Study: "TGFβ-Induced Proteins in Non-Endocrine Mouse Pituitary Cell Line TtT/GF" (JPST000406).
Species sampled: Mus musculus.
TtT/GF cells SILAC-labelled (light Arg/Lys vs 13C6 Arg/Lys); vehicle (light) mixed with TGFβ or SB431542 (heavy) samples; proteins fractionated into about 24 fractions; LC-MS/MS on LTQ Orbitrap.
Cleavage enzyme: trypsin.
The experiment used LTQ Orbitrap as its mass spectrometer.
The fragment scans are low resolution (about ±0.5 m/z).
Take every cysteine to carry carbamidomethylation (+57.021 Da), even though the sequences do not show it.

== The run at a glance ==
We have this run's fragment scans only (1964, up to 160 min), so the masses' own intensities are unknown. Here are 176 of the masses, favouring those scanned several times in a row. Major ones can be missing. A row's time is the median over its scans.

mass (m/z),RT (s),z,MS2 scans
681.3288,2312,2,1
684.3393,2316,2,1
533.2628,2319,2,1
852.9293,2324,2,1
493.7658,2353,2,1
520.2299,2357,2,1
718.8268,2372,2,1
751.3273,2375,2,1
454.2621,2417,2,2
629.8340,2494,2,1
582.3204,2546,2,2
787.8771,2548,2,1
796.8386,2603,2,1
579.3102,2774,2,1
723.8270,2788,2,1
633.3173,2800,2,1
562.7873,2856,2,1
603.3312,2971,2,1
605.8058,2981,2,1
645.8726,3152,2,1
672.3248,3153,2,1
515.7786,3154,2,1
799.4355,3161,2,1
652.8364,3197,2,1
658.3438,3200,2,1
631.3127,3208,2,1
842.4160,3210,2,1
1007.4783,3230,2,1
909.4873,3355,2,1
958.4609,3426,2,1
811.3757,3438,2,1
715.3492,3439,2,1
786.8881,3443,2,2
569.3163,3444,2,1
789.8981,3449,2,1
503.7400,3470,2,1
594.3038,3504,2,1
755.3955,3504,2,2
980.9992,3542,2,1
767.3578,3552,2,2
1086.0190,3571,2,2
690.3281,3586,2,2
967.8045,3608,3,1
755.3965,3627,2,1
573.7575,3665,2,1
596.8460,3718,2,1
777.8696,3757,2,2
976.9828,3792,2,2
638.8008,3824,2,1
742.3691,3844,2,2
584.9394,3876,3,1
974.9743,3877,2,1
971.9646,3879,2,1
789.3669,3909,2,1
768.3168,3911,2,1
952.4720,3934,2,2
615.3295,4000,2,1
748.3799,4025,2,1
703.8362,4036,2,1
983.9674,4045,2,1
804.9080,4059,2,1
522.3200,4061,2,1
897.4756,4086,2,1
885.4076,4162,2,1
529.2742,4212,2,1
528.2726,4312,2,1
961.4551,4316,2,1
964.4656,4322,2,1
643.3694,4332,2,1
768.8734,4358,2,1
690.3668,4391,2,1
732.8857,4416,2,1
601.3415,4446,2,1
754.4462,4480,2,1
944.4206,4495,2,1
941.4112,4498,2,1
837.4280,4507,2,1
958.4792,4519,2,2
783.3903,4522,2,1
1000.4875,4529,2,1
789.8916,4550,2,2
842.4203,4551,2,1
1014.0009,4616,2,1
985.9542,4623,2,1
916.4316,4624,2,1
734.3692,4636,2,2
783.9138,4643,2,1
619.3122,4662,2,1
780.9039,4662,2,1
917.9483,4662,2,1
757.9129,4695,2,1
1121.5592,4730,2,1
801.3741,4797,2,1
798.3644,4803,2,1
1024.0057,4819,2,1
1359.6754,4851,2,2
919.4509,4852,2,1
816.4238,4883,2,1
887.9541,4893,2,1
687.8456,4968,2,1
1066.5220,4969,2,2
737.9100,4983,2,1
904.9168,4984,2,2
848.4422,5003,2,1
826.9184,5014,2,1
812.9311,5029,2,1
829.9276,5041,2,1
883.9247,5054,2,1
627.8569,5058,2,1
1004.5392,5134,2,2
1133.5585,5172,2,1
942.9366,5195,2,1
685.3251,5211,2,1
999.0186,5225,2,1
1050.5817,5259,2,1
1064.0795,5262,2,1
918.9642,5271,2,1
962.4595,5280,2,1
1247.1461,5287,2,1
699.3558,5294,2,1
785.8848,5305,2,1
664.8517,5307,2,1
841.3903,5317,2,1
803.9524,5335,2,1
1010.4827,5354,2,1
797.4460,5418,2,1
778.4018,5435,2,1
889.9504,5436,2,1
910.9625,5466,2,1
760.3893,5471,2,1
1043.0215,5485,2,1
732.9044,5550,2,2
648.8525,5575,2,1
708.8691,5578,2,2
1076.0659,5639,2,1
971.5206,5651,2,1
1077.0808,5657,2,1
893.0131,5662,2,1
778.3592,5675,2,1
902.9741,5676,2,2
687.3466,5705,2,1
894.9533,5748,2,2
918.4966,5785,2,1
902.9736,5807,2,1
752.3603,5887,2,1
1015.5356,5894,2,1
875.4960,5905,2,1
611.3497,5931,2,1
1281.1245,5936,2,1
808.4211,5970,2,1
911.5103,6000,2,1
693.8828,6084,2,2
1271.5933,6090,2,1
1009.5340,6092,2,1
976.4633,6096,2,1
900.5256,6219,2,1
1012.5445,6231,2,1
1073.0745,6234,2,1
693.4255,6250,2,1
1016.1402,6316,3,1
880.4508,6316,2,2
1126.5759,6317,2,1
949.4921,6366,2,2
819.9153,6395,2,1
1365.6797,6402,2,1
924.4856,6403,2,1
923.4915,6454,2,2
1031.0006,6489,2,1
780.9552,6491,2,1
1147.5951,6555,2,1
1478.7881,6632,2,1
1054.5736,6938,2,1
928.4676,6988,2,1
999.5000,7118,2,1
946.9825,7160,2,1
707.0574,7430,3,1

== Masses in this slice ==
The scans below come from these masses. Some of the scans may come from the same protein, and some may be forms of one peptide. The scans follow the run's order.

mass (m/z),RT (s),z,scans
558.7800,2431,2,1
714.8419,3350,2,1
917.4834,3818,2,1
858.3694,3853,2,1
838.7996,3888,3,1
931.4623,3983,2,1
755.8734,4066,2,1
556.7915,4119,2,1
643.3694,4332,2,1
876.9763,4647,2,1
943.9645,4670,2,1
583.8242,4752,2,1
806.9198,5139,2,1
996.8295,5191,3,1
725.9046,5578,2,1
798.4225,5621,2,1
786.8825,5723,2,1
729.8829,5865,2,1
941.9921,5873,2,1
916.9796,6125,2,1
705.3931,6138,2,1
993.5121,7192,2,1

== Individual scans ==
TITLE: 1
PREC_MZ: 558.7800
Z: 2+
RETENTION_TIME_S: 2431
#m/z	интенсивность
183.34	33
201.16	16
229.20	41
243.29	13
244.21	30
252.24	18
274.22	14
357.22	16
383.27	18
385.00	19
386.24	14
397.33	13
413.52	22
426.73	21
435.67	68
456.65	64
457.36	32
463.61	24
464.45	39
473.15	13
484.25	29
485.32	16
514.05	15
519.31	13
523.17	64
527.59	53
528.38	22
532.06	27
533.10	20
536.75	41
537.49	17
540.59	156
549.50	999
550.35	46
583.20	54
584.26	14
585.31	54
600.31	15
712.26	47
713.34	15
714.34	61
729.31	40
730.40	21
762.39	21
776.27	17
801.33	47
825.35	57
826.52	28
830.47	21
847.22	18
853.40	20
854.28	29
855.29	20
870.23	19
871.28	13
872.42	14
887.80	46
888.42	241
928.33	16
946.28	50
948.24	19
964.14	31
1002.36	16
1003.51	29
ID: LDSSETTMVK(+6.02)
Assignment confidence: 0.99
Competing matches: none
Source protein: SUMO-activating enzyme subunit 1 (Sae1, Q9R1T2)
Peaks accounted for: 229.20 [b2]; 484.25 [y4]; 532.06 [b5]; 549.50 [precursor-H2O²⁺]; 585.31 [y5]; 714.34 [y6]; 801.33 [y7]; 888.42 [y8]; 946.28 [b9-H2O]; 1003.51 [y9]

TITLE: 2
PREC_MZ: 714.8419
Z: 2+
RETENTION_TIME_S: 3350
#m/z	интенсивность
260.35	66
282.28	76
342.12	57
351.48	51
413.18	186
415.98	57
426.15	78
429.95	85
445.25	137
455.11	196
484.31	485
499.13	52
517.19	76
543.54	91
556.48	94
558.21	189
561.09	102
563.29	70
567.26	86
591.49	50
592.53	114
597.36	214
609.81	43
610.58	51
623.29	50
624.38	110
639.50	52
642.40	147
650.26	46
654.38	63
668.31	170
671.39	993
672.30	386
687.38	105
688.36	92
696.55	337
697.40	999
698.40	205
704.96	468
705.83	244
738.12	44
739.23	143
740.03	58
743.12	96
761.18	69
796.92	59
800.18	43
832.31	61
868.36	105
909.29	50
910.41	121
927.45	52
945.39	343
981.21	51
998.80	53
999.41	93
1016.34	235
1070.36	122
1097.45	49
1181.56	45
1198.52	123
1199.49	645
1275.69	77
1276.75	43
ID: TQEAMEAALAMEK(+6.02)
Assignment confidence: 0.99
Competing matches: none
Source protein: Ferritin light chain 1 (Ftl1, P29391)
Peaks accounted for: 282.28 [y2]; 342.12 [b3-NH3]; 413.18 [y3]; 484.31 [y4]; 561.09 [b5]; 597.36 [y5]; 650.26 [y6-H2O]; 668.31 [y6]; 739.23 [y7]; 761.18 [b7]; 832.31 [b8]; 868.36 [y8]; 927.45 [b9-H2O]; 945.39 [b9]; 999.41 [y9]; 1016.34 [b10]; 1070.36 [y10]; 1181.56 [y11-H2O]; 1199.49 [y11]

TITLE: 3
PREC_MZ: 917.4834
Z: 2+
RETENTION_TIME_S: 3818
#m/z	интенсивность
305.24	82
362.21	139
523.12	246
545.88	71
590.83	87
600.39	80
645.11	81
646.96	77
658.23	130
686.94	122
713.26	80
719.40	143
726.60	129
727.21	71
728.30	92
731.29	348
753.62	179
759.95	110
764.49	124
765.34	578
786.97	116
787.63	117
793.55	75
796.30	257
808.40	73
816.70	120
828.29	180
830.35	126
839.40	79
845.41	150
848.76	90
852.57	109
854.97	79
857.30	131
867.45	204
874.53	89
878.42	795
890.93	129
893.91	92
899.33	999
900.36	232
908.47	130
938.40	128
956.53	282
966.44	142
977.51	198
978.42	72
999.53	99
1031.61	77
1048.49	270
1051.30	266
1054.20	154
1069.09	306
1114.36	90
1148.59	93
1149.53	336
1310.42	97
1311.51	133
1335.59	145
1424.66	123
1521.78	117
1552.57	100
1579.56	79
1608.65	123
ID: IQAGEGETAVLNQLQEK(+6.02)
Assignment confidence: 0.99
Competing matches: none
Source protein: Early endosome antigen 1 (Eea1, Q8BL66)
Peaks accounted for: 523.12 [y4]; 765.34 [y6]; 839.40 [b9-H2O]; 857.30 [b9]; 878.42 [y7]; 908.47 [precursor-H2O²⁺]; 938.40 [b10-H2O]; 977.51 [y8]; 978.42 [y8 isotope]; 1031.61 [y9-NH3]; 1048.49 [y9]; 1149.53 [y10]; 1311.51 [b13]; 1335.59 [y12]; 1424.66 [b14]; 1521.78 [y14]; 1552.57 [b15]

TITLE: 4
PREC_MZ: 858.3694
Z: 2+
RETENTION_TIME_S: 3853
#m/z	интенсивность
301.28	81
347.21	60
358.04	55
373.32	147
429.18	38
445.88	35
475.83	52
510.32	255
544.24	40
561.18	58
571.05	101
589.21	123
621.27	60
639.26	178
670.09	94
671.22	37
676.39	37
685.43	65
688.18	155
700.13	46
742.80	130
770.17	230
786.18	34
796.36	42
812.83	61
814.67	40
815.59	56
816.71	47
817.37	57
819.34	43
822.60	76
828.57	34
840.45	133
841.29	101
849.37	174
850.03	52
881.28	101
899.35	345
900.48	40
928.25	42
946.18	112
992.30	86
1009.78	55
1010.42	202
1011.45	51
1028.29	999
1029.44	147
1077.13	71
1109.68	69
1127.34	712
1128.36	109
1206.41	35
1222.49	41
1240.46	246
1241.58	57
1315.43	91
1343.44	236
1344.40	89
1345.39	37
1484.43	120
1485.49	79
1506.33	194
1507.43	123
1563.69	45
ID: ACDELVEEMEHYGK(+6.02)
Assignment confidence: 0.99
Competing matches: none
Source protein: Procollagen-lysine,2-oxoglutarate 5-dioxygenase 2 (Plod2, Q9R0B9)
Peaks accounted for: 347.21 [b3]; 373.32 [y3]; 475.83 [b4]; 510.32 [y4]; 561.18 [a5]; 571.05 [b5-H2O]; 589.21 [b5]; 639.26 [y5]; 670.09 [b6-H2O]; 671.22 [b6-H2O isotope]; 685.43 [y11²⁺]; 688.18 [b6]; 742.80 [y12²⁺]; 770.17 [y6]; 817.37 [b7]; 849.37 [precursor-H2O²⁺]; 881.28 [y7-H2O]; 899.35 [y7]; 900.48 [y7 isotope]; 928.25 [b8-H2O]; 946.18 [b8]; 1010.42 [y8-H2O]; 1011.45 [y8-H2O isotope]; 1028.29 [y8]; 1029.44 [y8 isotope]; 1077.13 [b9]; 1127.34 [y9]; 1128.36 [y9 isotope]; 1206.41 [b10]; 1222.49 [y10-H2O]; 1240.46 [y10]; 1241.58 [y10 isotope]; 1315.43 [a11]; 1343.44 [b11]; 1344.40 [b11 isotope]; 1484.43 [y12]; 1485.49 [y12 isotope]; 1506.33 [b12]; 1507.43 [b12 isotope]; 1563.69 [b13]

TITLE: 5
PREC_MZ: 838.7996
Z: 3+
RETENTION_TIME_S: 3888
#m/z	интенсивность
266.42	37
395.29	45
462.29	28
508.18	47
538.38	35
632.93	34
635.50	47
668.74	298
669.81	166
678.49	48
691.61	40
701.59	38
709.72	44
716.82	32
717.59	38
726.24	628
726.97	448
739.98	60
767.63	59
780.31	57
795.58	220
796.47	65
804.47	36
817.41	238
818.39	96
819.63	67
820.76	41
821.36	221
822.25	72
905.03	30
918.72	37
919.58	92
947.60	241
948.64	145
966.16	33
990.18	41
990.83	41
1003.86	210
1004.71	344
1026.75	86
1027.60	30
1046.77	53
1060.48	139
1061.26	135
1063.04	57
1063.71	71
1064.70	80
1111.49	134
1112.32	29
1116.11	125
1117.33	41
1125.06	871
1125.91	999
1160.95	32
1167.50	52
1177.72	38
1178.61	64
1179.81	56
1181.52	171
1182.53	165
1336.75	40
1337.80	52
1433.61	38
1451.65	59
ID: IVSR(+6.02)PEELR(+6.02)EDDVGTGAGLLEIK(+6.02)
Assignment confidence: 0.99
Competing matches: none
Source protein: T-complex protein 1 subunit gamma (Cct3, P80318)
Peaks accounted for: 266.42 [y2]; 395.29 [y3]; 462.29 [b4]; 508.18 [y4]; 668.74 [b11²⁺]; 678.49 [y6]; 726.24 [b12²⁺]; 804.47 [b14²⁺]; 817.41 [b7]; 818.39 [b7 isotope]; 947.60 [b18²⁺ or y10-NH3]; 1003.86 [b19²⁺]; 1026.75 [y19²⁺]; 1060.48 [b20²⁺]; 1063.71 [y11]; 1064.70 [a9]; 1116.11 [b21-H2O²⁺]; 1125.06 [b21²⁺]; 1178.61 [y12]; 1179.81 [y12 isotope]; 1181.52 [b22²⁺]; 1336.75 [b11]; 1451.65 [b12]

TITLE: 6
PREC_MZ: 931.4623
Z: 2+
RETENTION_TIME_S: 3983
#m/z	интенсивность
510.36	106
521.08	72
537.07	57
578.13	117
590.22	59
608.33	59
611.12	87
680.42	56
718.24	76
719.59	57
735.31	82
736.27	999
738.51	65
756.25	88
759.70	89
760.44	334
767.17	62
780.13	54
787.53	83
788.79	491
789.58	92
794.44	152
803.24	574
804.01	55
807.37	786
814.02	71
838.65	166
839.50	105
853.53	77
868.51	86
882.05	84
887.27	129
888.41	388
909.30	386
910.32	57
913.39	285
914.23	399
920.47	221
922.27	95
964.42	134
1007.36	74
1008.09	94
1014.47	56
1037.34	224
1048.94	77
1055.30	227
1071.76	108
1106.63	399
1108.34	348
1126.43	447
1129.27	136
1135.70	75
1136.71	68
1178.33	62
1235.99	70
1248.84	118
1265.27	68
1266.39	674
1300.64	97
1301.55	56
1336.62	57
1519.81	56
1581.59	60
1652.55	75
ID: VGEGPGVCWLAPEQTAGK(+6.02)
Assignment confidence: 0.99
Competing matches: none
Source protein: Aminopeptidase B (Rnpep, Q8VCT3)
Peaks accounted for: 510.36 [y5]; 578.13 [b7-H2O]; 718.24 [y7-H2O]; 736.27 [y7]; 756.25 [b8]; 760.44 [y14²⁺]; 788.79 [y15²⁺]; 807.37 [y8]; 853.53 [y16²⁺]; 882.05 [y17²⁺]; 920.47 [y9]; 922.27 [precursor-H2O²⁺]; 1037.34 [b10-H2O]; 1055.30 [b10]; 1106.63 [y10]; 1108.34 [b11-H2O]; 1126.43 [b11]; 1266.39 [y11]; 1519.81 [y14]; 1581.59 [b15]; 1652.55 [b16]

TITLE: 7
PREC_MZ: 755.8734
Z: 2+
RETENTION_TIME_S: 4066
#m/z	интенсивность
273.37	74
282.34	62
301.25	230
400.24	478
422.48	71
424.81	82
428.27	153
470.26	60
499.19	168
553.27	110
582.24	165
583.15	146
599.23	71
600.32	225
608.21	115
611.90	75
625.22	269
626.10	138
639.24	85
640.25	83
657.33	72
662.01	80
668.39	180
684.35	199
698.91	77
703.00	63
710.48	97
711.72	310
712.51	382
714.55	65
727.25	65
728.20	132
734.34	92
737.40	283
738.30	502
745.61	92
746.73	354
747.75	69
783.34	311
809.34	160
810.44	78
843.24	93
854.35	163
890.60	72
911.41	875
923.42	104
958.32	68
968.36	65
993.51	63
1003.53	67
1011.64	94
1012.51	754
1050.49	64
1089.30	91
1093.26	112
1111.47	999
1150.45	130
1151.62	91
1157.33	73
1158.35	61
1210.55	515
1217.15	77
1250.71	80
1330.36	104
ID: NWVVTGADDMQIR(+6.02)
Assignment confidence: 0.99
Competing matches: none
Source protein: Coatomer subunit beta' (Copb2, O55029)
Peaks accounted for: 301.25 [b2]; 400.24 [b3]; 422.48 [y3]; 499.19 [b4]; 553.27 [y4]; 582.24 [b5-H2O]; 600.32 [b5]; 639.24 [b6-H2O]; 657.33 [b6]; 668.39 [y5]; 698.91 [y12²⁺]; 710.48 [b7-H2O]; 728.20 [b7]; 746.73 [precursor-H2O²⁺]; 783.34 [y6]; 843.24 [b8]; 854.35 [y7]; 911.41 [y8]; 958.32 [b9]; 1012.51 [y9]; 1089.30 [b10]; 1111.47 [y10]; 1210.55 [y11]; 1330.36 [b12]

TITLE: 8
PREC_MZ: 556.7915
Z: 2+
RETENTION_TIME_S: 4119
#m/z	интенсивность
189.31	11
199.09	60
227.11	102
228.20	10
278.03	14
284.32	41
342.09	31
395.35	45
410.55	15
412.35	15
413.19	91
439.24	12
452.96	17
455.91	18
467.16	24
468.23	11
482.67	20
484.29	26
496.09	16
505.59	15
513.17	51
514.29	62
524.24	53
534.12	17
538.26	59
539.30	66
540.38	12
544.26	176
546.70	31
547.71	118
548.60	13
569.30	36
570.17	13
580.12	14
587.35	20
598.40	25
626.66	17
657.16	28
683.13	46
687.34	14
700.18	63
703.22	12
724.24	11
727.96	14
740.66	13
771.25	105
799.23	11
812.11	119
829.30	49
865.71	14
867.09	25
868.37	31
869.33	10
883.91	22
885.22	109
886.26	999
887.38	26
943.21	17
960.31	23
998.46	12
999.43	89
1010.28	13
ID: ILDNLMEMK(+6.02)
Assignment confidence: 0.99
Competing matches: none
Source protein: Sec1 family domain-containing protein 1 (Scfd1, Q8BRF7)
Peaks accounted for: 199.09 [a2]; 227.11 [b2]; 284.32 [y2]; 342.09 [b3]; 413.19 [y3]; 544.26 [y4]; 547.71 [precursor-H2O²⁺]; 569.30 [b5]; 570.17 [b5 isotope]; 657.16 [y5]; 683.13 [b6-NH3]; 700.18 [b6]; 771.25 [y6]; 812.11 [b7-NH3]; 829.30 [b7]; 868.37 [y7-H2O]; 886.26 [y7]; 887.38 [y7 isotope]; 960.31 [b8]; 999.43 [y8]

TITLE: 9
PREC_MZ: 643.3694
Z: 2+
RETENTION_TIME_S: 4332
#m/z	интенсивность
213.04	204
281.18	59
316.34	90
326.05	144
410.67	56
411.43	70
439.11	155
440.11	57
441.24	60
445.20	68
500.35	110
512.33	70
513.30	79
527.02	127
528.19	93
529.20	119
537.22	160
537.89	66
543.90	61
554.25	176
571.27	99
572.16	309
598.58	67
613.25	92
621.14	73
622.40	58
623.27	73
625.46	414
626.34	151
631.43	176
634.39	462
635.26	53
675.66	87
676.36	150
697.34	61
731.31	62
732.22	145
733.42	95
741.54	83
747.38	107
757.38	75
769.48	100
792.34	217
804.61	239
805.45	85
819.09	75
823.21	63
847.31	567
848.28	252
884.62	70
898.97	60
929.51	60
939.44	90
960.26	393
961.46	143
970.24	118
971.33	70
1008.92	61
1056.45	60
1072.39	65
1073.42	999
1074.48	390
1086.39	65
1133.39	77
ID: IVLLDSSLEYK(+6.02)
Assignment confidence: 0.99
Competing matches: none
Source protein: T-complex protein 1 subunit gamma (Cct3, P80318)
Peaks accounted for: 213.04 [b2]; 326.05 [b3]; 439.11 [b4]; 440.11 [b4 isotope]; 445.20 [y3]; 537.22 [y9²⁺ or b5-NH3]; 554.25 [b5]; 613.25 [a6]; 623.27 [b6-H2O]; 634.39 [precursor-H2O²⁺]; 732.22 [y6]; 847.31 [y7]; 848.28 [y7 isotope]; 960.26 [y8]; 1056.45 [y9-NH3]; 1073.42 [y9]; 1074.48 [y9 isotope]; 1133.39 [b10]

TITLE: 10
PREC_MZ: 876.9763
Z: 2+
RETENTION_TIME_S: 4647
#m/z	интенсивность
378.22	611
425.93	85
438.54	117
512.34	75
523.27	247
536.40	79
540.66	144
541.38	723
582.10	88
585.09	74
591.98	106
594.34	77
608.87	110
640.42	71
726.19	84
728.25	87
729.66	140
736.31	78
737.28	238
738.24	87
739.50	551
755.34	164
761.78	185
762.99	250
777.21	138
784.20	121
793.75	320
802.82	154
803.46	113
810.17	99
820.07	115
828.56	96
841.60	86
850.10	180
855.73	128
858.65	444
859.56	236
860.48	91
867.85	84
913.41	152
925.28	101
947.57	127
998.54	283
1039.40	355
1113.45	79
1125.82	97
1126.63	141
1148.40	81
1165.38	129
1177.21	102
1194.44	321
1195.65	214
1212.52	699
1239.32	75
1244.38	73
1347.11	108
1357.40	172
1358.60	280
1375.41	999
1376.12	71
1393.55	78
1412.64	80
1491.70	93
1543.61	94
ID: ITADLLSNGIDVYPQK(+6.02)
Assignment confidence: 0.99
Competing matches: none
Source protein: Septin-9 (Septin9, Q80UG5)
Peaks accounted for: 378.22 [y3]; 523.27 [y4-H2O]; 541.38 [y4]; 640.42 [y5]; 737.28 [y6-H2O]; 738.24 [y6-H2O isotope]; 755.34 [y6]; 828.56 [b8]; 867.85 [precursor-H2O²⁺]; 925.28 [y8]; 998.54 [b10]; 1039.40 [y9]; 1113.45 [b11]; 1126.63 [y10]; 1212.52 [b12]; 1358.60 [b13-NH3]; 1375.41 [b13]

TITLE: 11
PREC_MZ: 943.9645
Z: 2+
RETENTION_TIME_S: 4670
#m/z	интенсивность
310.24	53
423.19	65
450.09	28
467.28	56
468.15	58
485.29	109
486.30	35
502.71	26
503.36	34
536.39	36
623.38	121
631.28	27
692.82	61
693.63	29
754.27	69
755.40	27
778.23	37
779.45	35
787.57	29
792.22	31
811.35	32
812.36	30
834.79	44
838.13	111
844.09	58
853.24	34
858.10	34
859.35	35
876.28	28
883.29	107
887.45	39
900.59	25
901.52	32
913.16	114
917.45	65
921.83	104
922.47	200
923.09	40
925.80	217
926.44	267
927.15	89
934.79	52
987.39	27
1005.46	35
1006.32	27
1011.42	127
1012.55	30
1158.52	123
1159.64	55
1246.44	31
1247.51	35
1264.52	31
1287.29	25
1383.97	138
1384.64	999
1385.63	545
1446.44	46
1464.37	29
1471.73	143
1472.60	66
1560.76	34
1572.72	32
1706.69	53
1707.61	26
ID: LSNTSPEFQEMSLLER(+6.02)
Assignment confidence: 0.99
Competing matches: none
Source protein: Phosphatidylinositol-3-phosphatase SAC1 (Sacm1l, Q9EP69)
Peaks accounted for: 310.24 [y2]; 423.19 [y3]; 485.29 [b5-H2O]; 503.36 [b5]; 536.39 [y4]; 623.38 [y5]; 692.82 [y11²⁺]; 754.27 [y6]; 755.40 [y6 isotope]; 844.09 [y14²⁺]; 859.35 [b8-NH3]; 876.28 [b8]; 883.29 [y7]; 887.45 [y15²⁺]; 987.39 [b9-NH3]; 1011.42 [y8]; 1012.55 [y8 isotope]; 1158.52 [y9]; 1159.64 [y9 isotope]; 1246.44 [b11-H2O]; 1247.51 [b11-NH3]; 1264.52 [b11]; 1384.64 [y11]; 1385.63 [y11 isotope]; 1446.44 [b13-H2O]; 1471.73 [y12]; 1472.60 [y12 isotope]; 1560.76 [b14-NH3]; 1572.72 [y13]; 1706.69 [b15]; 1707.61 [b15 isotope]

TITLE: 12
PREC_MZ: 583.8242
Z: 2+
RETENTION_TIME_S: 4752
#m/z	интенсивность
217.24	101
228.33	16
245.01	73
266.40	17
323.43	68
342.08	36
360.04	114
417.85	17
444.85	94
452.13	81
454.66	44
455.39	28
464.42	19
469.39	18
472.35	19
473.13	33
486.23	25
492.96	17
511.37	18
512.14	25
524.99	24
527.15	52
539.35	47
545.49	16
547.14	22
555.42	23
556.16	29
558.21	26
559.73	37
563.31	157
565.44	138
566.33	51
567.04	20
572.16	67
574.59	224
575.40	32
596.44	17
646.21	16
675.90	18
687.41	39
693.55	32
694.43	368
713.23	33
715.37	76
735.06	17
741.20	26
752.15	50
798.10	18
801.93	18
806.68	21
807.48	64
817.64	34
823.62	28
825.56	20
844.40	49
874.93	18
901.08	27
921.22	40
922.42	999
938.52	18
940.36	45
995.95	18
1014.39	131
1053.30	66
ID: LMDLLEEGLK(+6.02)
Assignment confidence: 0.99
Competing matches: none
Source protein: Arginine--tRNA ligase, cytoplasmic (Rars1, Q9D0I9)
Peaks accounted for: 217.24 [a2]; 245.01 [b2]; 342.08 [b3-H2O]; 360.04 [b3]; 452.13 [y4]; 473.13 [b4]; 527.15 [y9²⁺]; 558.21 [a5]; 563.31 [y5-H2O]; 574.59 [precursor-H2O²⁺]; 694.43 [y6]; 715.37 [b6]; 807.48 [y7]; 844.40 [b7]; 922.42 [y8]; 1014.39 [b9]

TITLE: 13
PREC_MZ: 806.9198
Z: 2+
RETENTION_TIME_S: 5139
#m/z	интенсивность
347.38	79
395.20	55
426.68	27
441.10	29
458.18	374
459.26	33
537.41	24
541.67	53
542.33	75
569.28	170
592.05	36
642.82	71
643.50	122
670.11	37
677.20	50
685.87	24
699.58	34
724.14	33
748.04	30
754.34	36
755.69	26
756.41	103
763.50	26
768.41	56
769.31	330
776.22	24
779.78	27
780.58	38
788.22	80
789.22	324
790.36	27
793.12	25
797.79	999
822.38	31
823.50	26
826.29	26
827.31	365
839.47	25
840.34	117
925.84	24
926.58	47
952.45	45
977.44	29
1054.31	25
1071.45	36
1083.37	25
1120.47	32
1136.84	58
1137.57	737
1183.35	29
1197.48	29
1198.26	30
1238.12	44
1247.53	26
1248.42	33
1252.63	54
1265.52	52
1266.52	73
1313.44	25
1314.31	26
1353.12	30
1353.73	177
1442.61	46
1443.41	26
ID: QMTDPNVALTFLEK(+6.02)
Assignment confidence: 0.99
Competing matches: none
Source protein: 26S proteasome non-ATPase regulatory subunit 13 (Psmd13, Q9WVJ2)
Peaks accounted for: 395.20 [y3]; 458.18 [b4-H2O]; 459.26 [b4-H2O isotope]; 542.33 [y4]; 569.28 [y10²⁺]; 643.50 [y5]; 670.11 [b6-NH3]; 756.41 [y6]; 769.31 [b7-NH3]; 797.79 [precursor-H2O²⁺]; 827.31 [y7]; 840.34 [b8-NH3]; 926.58 [y8]; 952.45 [b9-H2O]; 1071.45 [b10]; 1137.57 [y10]; 1252.63 [y11]; 1353.73 [y12]; 1442.61 [b13-H2O]

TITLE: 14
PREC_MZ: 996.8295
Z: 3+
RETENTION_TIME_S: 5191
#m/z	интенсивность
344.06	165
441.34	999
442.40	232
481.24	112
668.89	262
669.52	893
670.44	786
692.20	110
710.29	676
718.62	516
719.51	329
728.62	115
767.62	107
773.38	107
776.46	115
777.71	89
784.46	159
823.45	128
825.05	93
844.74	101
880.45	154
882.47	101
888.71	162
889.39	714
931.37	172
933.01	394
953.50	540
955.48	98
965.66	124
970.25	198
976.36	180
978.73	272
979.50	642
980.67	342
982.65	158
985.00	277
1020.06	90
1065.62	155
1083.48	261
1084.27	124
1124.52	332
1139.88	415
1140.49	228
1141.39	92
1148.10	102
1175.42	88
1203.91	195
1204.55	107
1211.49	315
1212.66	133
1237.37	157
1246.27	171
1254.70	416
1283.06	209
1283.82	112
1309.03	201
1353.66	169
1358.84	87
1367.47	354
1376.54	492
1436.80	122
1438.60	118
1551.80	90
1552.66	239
ID: GLTMLDHEQVSPEDPGAQFLIQTGSVGR(+6.02)
Assignment confidence: 0.99
Competing matches: none
Source protein: SUMO-activating enzyme subunit 1 (Sae1, Q9R1T2)
Peaks accounted for: 481.24 [y5]; 710.29 [y7]; 718.62 [y14²⁺]; 776.46 [y15²⁺]; 823.45 [y8]; 825.05 [y23³⁺ or b15²⁺]; 880.45 [b17-H2O²⁺ or y17-H2O²⁺]; 889.39 [y17²⁺ or b17²⁺]; 933.01 [y18²⁺]; 953.50 [b18²⁺]; 982.65 [y19²⁺]; 1065.62 [y10-H2O]; 1083.48 [y10 or b20²⁺]; 1124.52 [b10]; 1139.88 [b21²⁺]; 1203.91 [b22²⁺]; 1211.49 [b11]; 1212.66 [b11 isotope]; 1237.37 [y23²⁺]; 1254.70 [b23²⁺]; 1283.06 [b24²⁺]; 1376.54 [b26²⁺]; 1436.80 [y14]; 1551.80 [y15]; 1552.66 [b14]

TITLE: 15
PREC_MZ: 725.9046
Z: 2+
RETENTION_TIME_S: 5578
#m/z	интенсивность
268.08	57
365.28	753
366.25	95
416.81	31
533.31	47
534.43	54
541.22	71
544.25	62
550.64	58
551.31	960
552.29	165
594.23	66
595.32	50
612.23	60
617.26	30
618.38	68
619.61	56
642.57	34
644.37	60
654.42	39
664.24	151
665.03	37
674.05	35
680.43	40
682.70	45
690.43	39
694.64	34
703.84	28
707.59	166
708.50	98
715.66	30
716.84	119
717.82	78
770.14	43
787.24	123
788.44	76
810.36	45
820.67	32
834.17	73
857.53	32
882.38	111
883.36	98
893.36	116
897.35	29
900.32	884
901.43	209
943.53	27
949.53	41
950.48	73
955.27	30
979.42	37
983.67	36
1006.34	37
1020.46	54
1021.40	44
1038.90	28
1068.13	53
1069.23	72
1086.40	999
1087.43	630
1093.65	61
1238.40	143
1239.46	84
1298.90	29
ID: IVFAADGLLWPDK(+6.02)
Assignment confidence: 0.99
Competing matches: none
Source protein: Procollagen-lysine,2-oxoglutarate 5-dioxygenase 2 (Plod2, Q9R0B9)
Peaks accounted for: 268.08 [y2]; 365.28 [y3]; 366.25 [y3 isotope]; 551.31 [y4]; 552.29 [y4 isotope]; 617.26 [b6]; 664.24 [y5]; 674.05 [b7]; 716.84 [precursor-H2O²⁺]; 787.24 [b8]; 788.44 [b8 isotope]; 834.17 [y7]; 882.38 [b9-H2O]; 900.32 [b9]; 901.43 [b9 isotope]; 949.53 [y8]; 1020.46 [y9]; 1021.40 [y9 isotope]; 1086.40 [b10]; 1087.43 [b10 isotope]; 1238.40 [y11]; 1239.46 [y11 isotope]

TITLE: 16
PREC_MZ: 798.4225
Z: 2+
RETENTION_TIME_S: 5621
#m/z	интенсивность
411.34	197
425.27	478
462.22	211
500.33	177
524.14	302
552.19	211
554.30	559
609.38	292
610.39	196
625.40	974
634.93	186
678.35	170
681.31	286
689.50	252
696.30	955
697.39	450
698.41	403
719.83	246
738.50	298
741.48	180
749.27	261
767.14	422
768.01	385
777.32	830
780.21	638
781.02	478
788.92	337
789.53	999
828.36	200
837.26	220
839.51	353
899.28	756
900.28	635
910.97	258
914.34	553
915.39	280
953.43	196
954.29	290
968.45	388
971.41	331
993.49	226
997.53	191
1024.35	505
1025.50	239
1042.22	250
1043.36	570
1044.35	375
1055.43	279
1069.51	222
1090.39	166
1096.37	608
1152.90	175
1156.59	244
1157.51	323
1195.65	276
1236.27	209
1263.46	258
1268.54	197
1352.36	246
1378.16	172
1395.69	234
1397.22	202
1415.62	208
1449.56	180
ID: TVAEVQETLAEMIR(+6.02)
Assignment confidence: 0.99
Competing matches: none
Source protein: Gem-associated protein 5 (Gemin5, Q8BX17)
Peaks accounted for: 425.27 [y3]; 500.33 [b5]; 554.30 [y4]; 625.40 [y5]; 738.50 [y6]; 789.53 [precursor-H2O²⁺]; 839.51 [y7]; 953.43 [b9-H2O]; 968.45 [y8]; 971.41 [b9]; 1096.37 [y9]; 1195.65 [y10]; 1395.69 [y12]; 1415.62 [b13]

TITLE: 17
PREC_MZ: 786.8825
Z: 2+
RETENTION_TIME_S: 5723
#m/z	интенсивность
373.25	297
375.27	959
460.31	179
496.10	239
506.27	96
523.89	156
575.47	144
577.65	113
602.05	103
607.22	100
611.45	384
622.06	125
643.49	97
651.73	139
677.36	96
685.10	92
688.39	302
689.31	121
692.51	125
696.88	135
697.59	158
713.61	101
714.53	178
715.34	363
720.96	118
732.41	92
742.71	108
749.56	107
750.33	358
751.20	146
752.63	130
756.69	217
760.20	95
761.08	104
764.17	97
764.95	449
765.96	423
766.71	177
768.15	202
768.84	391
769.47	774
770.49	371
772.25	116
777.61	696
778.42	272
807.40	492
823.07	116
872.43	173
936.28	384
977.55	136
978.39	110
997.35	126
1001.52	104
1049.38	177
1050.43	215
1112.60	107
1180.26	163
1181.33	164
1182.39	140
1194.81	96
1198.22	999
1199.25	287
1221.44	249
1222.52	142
ID: NDFFLEGPFMPPR(+6.02)
Assignment confidence: 0.99
Competing matches: none
Source protein: Eukaryotic translation initiation factor 4 gamma 2 (Eif4g2, G3XA17)
Peaks accounted for: 375.27 [y3]; 496.10 [a4]; 506.27 [y4]; 523.89 [b4]; 750.33 [y6]; 751.20 [y6 isotope]; 777.61 [precursor-H2O²⁺]; 807.40 [y7]; 823.07 [b7]; 936.28 [y8]; 1049.38 [y9]; 1180.26 [b10-H2O]; 1181.33 [b10-NH3]; 1182.39 [b10-NH3 isotope]; 1198.22 [b10]; 1199.25 [b10 isotope]

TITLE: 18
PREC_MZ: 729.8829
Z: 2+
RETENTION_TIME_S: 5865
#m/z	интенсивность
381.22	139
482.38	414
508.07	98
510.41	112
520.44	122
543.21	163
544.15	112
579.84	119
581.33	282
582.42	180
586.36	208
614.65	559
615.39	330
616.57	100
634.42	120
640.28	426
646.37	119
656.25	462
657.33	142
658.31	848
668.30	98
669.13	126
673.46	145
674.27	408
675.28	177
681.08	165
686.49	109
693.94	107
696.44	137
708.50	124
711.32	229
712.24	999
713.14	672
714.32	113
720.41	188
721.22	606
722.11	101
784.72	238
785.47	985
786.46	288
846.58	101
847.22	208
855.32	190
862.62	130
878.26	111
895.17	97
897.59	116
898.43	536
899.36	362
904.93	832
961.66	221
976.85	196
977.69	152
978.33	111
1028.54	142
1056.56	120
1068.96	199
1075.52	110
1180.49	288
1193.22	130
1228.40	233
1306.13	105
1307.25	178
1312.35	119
ID: TECGLLGFVTDLK(+6.02)
Assignment confidence: 0.99
Competing matches: none
Source protein: Plasma membrane calcium-transporting ATPase 4 (Atp2b4, Q6Q477)
Peaks accounted for: 381.22 [y3]; 482.38 [y4]; 543.21 [b5-H2O]; 581.33 [y5]; 614.65 [y11²⁺]; 656.25 [b6-H2O]; 657.33 [b6-H2O isotope]; 674.27 [b6]; 675.28 [b6 isotope]; 721.22 [precursor-H2O²⁺]; 785.47 [y7]; 786.46 [y7 isotope]; 878.26 [b8]; 898.43 [y8]; 899.36 [y8 isotope]

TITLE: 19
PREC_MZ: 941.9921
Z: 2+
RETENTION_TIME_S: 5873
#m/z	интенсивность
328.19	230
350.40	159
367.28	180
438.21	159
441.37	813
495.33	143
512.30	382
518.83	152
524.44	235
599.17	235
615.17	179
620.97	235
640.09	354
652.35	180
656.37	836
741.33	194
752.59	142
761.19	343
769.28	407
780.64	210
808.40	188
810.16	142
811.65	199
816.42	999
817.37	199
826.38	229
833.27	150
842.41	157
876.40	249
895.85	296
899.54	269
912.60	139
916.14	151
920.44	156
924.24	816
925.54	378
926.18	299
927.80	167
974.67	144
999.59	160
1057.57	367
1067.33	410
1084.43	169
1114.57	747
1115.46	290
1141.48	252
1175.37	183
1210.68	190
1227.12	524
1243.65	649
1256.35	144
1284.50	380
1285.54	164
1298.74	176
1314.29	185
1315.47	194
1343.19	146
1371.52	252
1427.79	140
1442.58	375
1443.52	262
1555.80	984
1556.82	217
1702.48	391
ID: EAALALAEGLQCGSALFR(+6.02)
Assignment confidence: 0.99
Competing matches: none
Source protein: Deoxyhypusine hydroxylase (Dohh, Q99LN9)
Peaks accounted for: 328.19 [y2]; 367.28 [b4-H2O]; 438.21 [b5-H2O]; 441.37 [y3]; 495.33 [y4-NH3]; 512.30 [y4]; 599.17 [y5]; 640.09 [b7]; 656.37 [y6]; 741.33 [a8]; 769.28 [b8]; 808.40 [b9-H2O]; 816.42 [y7]; 817.37 [y7 isotope]; 826.38 [b9]; 1057.57 [y9]; 1067.33 [b11]; 1114.57 [y10]; 1115.46 [y10 isotope]; 1243.65 [y11]; 1284.50 [b13]; 1285.54 [b13 isotope]; 1371.52 [b14]; 1427.79 [y13]; 1442.58 [b15]; 1443.52 [b15 isotope]; 1555.80 [b16]; 1556.82 [b16 isotope]

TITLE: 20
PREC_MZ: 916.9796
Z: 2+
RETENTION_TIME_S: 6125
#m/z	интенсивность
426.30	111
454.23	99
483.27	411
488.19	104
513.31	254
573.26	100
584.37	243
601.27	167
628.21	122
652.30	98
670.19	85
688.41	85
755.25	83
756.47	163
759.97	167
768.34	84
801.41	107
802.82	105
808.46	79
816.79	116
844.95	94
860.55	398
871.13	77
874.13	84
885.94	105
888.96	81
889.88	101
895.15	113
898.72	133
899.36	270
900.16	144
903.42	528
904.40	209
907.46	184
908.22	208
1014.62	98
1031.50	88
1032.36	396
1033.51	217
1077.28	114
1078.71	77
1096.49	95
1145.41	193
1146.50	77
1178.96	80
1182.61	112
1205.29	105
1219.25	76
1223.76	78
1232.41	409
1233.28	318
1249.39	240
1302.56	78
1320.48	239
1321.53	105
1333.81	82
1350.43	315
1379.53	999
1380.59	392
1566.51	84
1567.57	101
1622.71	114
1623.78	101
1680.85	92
ID: LPSGVFSLEFQDFVNK(+6.02)
Assignment confidence: 0.99
Competing matches: none
Source protein: Dual specificity mitogen-activated protein kinase kinase 1 (Map2k1, P31938)
Peaks accounted for: 454.23 [b5]; 513.31 [y4]; 573.26 [a6 or y9²⁺]; 601.27 [b6]; 628.21 [y5]; 670.19 [b7-H2O]; 688.41 [b7]; 756.47 [y6]; 768.34 [y13²⁺]; 801.41 [b8]; 860.55 [y15²⁺]; 903.42 [y7]; 904.40 [y7 isotope]; 1032.36 [y8]; 1033.51 [y8 isotope]; 1077.28 [b10]; 1145.41 [y9]; 1146.50 [y9 isotope]; 1205.29 [b11]; 1232.41 [y10]; 1233.28 [y10 isotope]; 1302.56 [b12-H2O]; 1320.48 [b12]; 1321.53 [b12 isotope]; 1379.53 [y11]; 1380.59 [y11 isotope]; 1566.51 [b14]; 1567.57 [b14 isotope]; 1622.71 [y14]; 1623.78 [y14 isotope]; 1680.85 [b15]

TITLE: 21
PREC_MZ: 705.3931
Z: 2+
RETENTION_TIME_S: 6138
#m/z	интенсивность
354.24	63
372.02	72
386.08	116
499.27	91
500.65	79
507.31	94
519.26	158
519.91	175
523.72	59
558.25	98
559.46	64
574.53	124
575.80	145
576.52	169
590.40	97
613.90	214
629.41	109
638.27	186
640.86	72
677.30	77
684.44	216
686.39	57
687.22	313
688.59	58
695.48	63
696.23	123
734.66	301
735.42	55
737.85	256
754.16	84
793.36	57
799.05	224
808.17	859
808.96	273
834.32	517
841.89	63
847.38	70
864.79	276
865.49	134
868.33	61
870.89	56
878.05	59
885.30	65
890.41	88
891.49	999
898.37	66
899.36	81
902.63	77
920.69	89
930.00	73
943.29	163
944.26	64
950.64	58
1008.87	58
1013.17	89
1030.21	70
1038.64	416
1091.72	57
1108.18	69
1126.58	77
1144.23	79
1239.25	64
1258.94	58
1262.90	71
ID: EEIFGPVMQILK(+6.02)
Assignment confidence: 0.99
Competing matches: none
Source protein: Aldehyde dehydrogenase, mitochondrial (Aldh2, P47738)
Peaks accounted for: 354.24 [b3-H2O]; 372.02 [b3]; 507.31 [y4]; 519.26 [b4]; 519.91 [y9²⁺]; 558.25 [b5-H2O]; 576.52 [y10²⁺ or b5]; 638.27 [y5]; 640.86 [y11²⁺]; 696.23 [precursor-H2O²⁺]; 834.32 [y7]; 885.30 [b8-H2O]; 891.49 [y8]; 1038.64 [y9]; 1126.58 [b10-H2O]

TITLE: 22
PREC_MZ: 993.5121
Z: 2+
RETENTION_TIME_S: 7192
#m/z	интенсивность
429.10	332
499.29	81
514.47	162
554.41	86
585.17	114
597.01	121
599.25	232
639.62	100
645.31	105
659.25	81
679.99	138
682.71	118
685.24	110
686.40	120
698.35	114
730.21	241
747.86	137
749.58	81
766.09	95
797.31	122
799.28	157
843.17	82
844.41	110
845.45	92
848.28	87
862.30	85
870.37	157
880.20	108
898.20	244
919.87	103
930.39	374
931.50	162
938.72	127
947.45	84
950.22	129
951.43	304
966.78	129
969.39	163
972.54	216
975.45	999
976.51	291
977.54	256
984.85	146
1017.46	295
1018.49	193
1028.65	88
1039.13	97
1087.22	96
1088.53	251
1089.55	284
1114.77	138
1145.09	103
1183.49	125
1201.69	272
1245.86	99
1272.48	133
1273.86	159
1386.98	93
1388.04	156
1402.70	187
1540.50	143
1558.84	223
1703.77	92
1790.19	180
ID: VPSTEAEALASSLMGLFEK(+6.02)
Assignment confidence: 0.99
Competing matches: none
Source protein: Rab GDP dissociation inhibitor beta (Gdi2, Q61598)
Peaks accounted for: 429.10 [y3]; 585.17 [b6]; 599.25 [y5]; 686.40 [a7]; 730.21 [y6]; 843.17 [y7 or y16-H2O²⁺]; 898.20 [b9]; 930.39 [y8]; 931.50 [y8 isotope]; 951.43 [b10-H2O]; 969.39 [b10]; 1017.46 [y9]; 1018.49 [y9 isotope]; 1088.53 [y10]; 1183.49 [y11-H2O]; 1201.69 [y11]; 1272.48 [y12]

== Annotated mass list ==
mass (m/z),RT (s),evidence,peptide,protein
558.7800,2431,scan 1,LDSSETTMVK(+6.02),Sae1
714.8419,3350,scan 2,TQEAMEAALAMEK(+6.02),Ftl1
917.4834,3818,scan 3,IQAGEGETAVLNQLQEK(+6.02),Eea1
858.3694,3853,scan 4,ACDELVEEMEHYGK(+6.02),Plod2
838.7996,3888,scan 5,IVSR(+6.02)PEELR(+6.02)EDDVGTGAGLLEIK(+6.02),Cct3
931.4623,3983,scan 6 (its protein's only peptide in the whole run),VGEGPGVCWLAPEQTAGK(+6.02),Rnpep (rests on one peptide)
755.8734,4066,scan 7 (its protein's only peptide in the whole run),NWVVTGADDMQIR(+6.02),Copb2 (rests on one peptide)
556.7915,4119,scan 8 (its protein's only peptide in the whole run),ILDNLMEMK(+6.02),Scfd1 (rests on one peptide)
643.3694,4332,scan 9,IVLLDSSLEYK(+6.02),Cct3
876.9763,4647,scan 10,ITADLLSNGIDVYPQK(+6.02),Septin9
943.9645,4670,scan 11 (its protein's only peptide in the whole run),LSNTSPEFQEMSLLER(+6.02),Sacm1l (rests on one peptide)
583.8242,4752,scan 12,LMDLLEEGLK(+6.02),Rars1
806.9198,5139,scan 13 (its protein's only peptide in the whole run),QMTDPNVALTFLEK(+6.02),Psmd13 (rests on one peptide)
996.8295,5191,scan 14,GLTMLDHEQVSPEDPGAQFLIQTGSVGR(+6.02),Sae1
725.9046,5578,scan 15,IVFAADGLLWPDK(+6.02),Plod2
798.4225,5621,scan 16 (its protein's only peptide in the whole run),TVAEVQETLAEMIR(+6.02),Gemin5 (rests on one peptide)
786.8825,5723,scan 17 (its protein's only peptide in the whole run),NDFFLEGPFMPPR(+6.02),Eif4g2 (rests on one peptide)
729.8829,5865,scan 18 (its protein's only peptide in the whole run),TECGLLGFVTDLK(+6.02),Atp2b4 (rests on one peptide)
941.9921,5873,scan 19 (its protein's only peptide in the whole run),EAALALAEGLQCGSALFR(+6.02),Dohh (rests on one peptide)
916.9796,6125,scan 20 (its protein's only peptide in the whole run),LPSGVFSLEFQDFVNK(+6.02),Map2k1 (rests on one peptide)
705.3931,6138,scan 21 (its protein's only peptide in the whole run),EEIFGPVMQILK(+6.02),Aldh2 (rests on one peptide)
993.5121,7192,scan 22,VPSTEAEALASSLMGLFEK(+6.02),Gdi2

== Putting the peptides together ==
- Scans 1 and 14: 2 peptides of SUMO-activating enzyme subunit 1 (Sae1, Q9R1T2). These scans cover residues 66-93 and 203-212 of its 350 residues.
- Scans 4 and 15: 2 peptides of Procollagen-lysine,2-oxoglutarate 5-dioxygenase 2 (Plod2, Q9R0B9). These scans cover residues 136-148 and 575-588 of its 737 residues.
- Scans 5 and 9: 2 peptides of T-complex protein 1 subunit gamma (Cct3, P80318). These scans cover residues 238-248 and 331-353 of its 545 residues.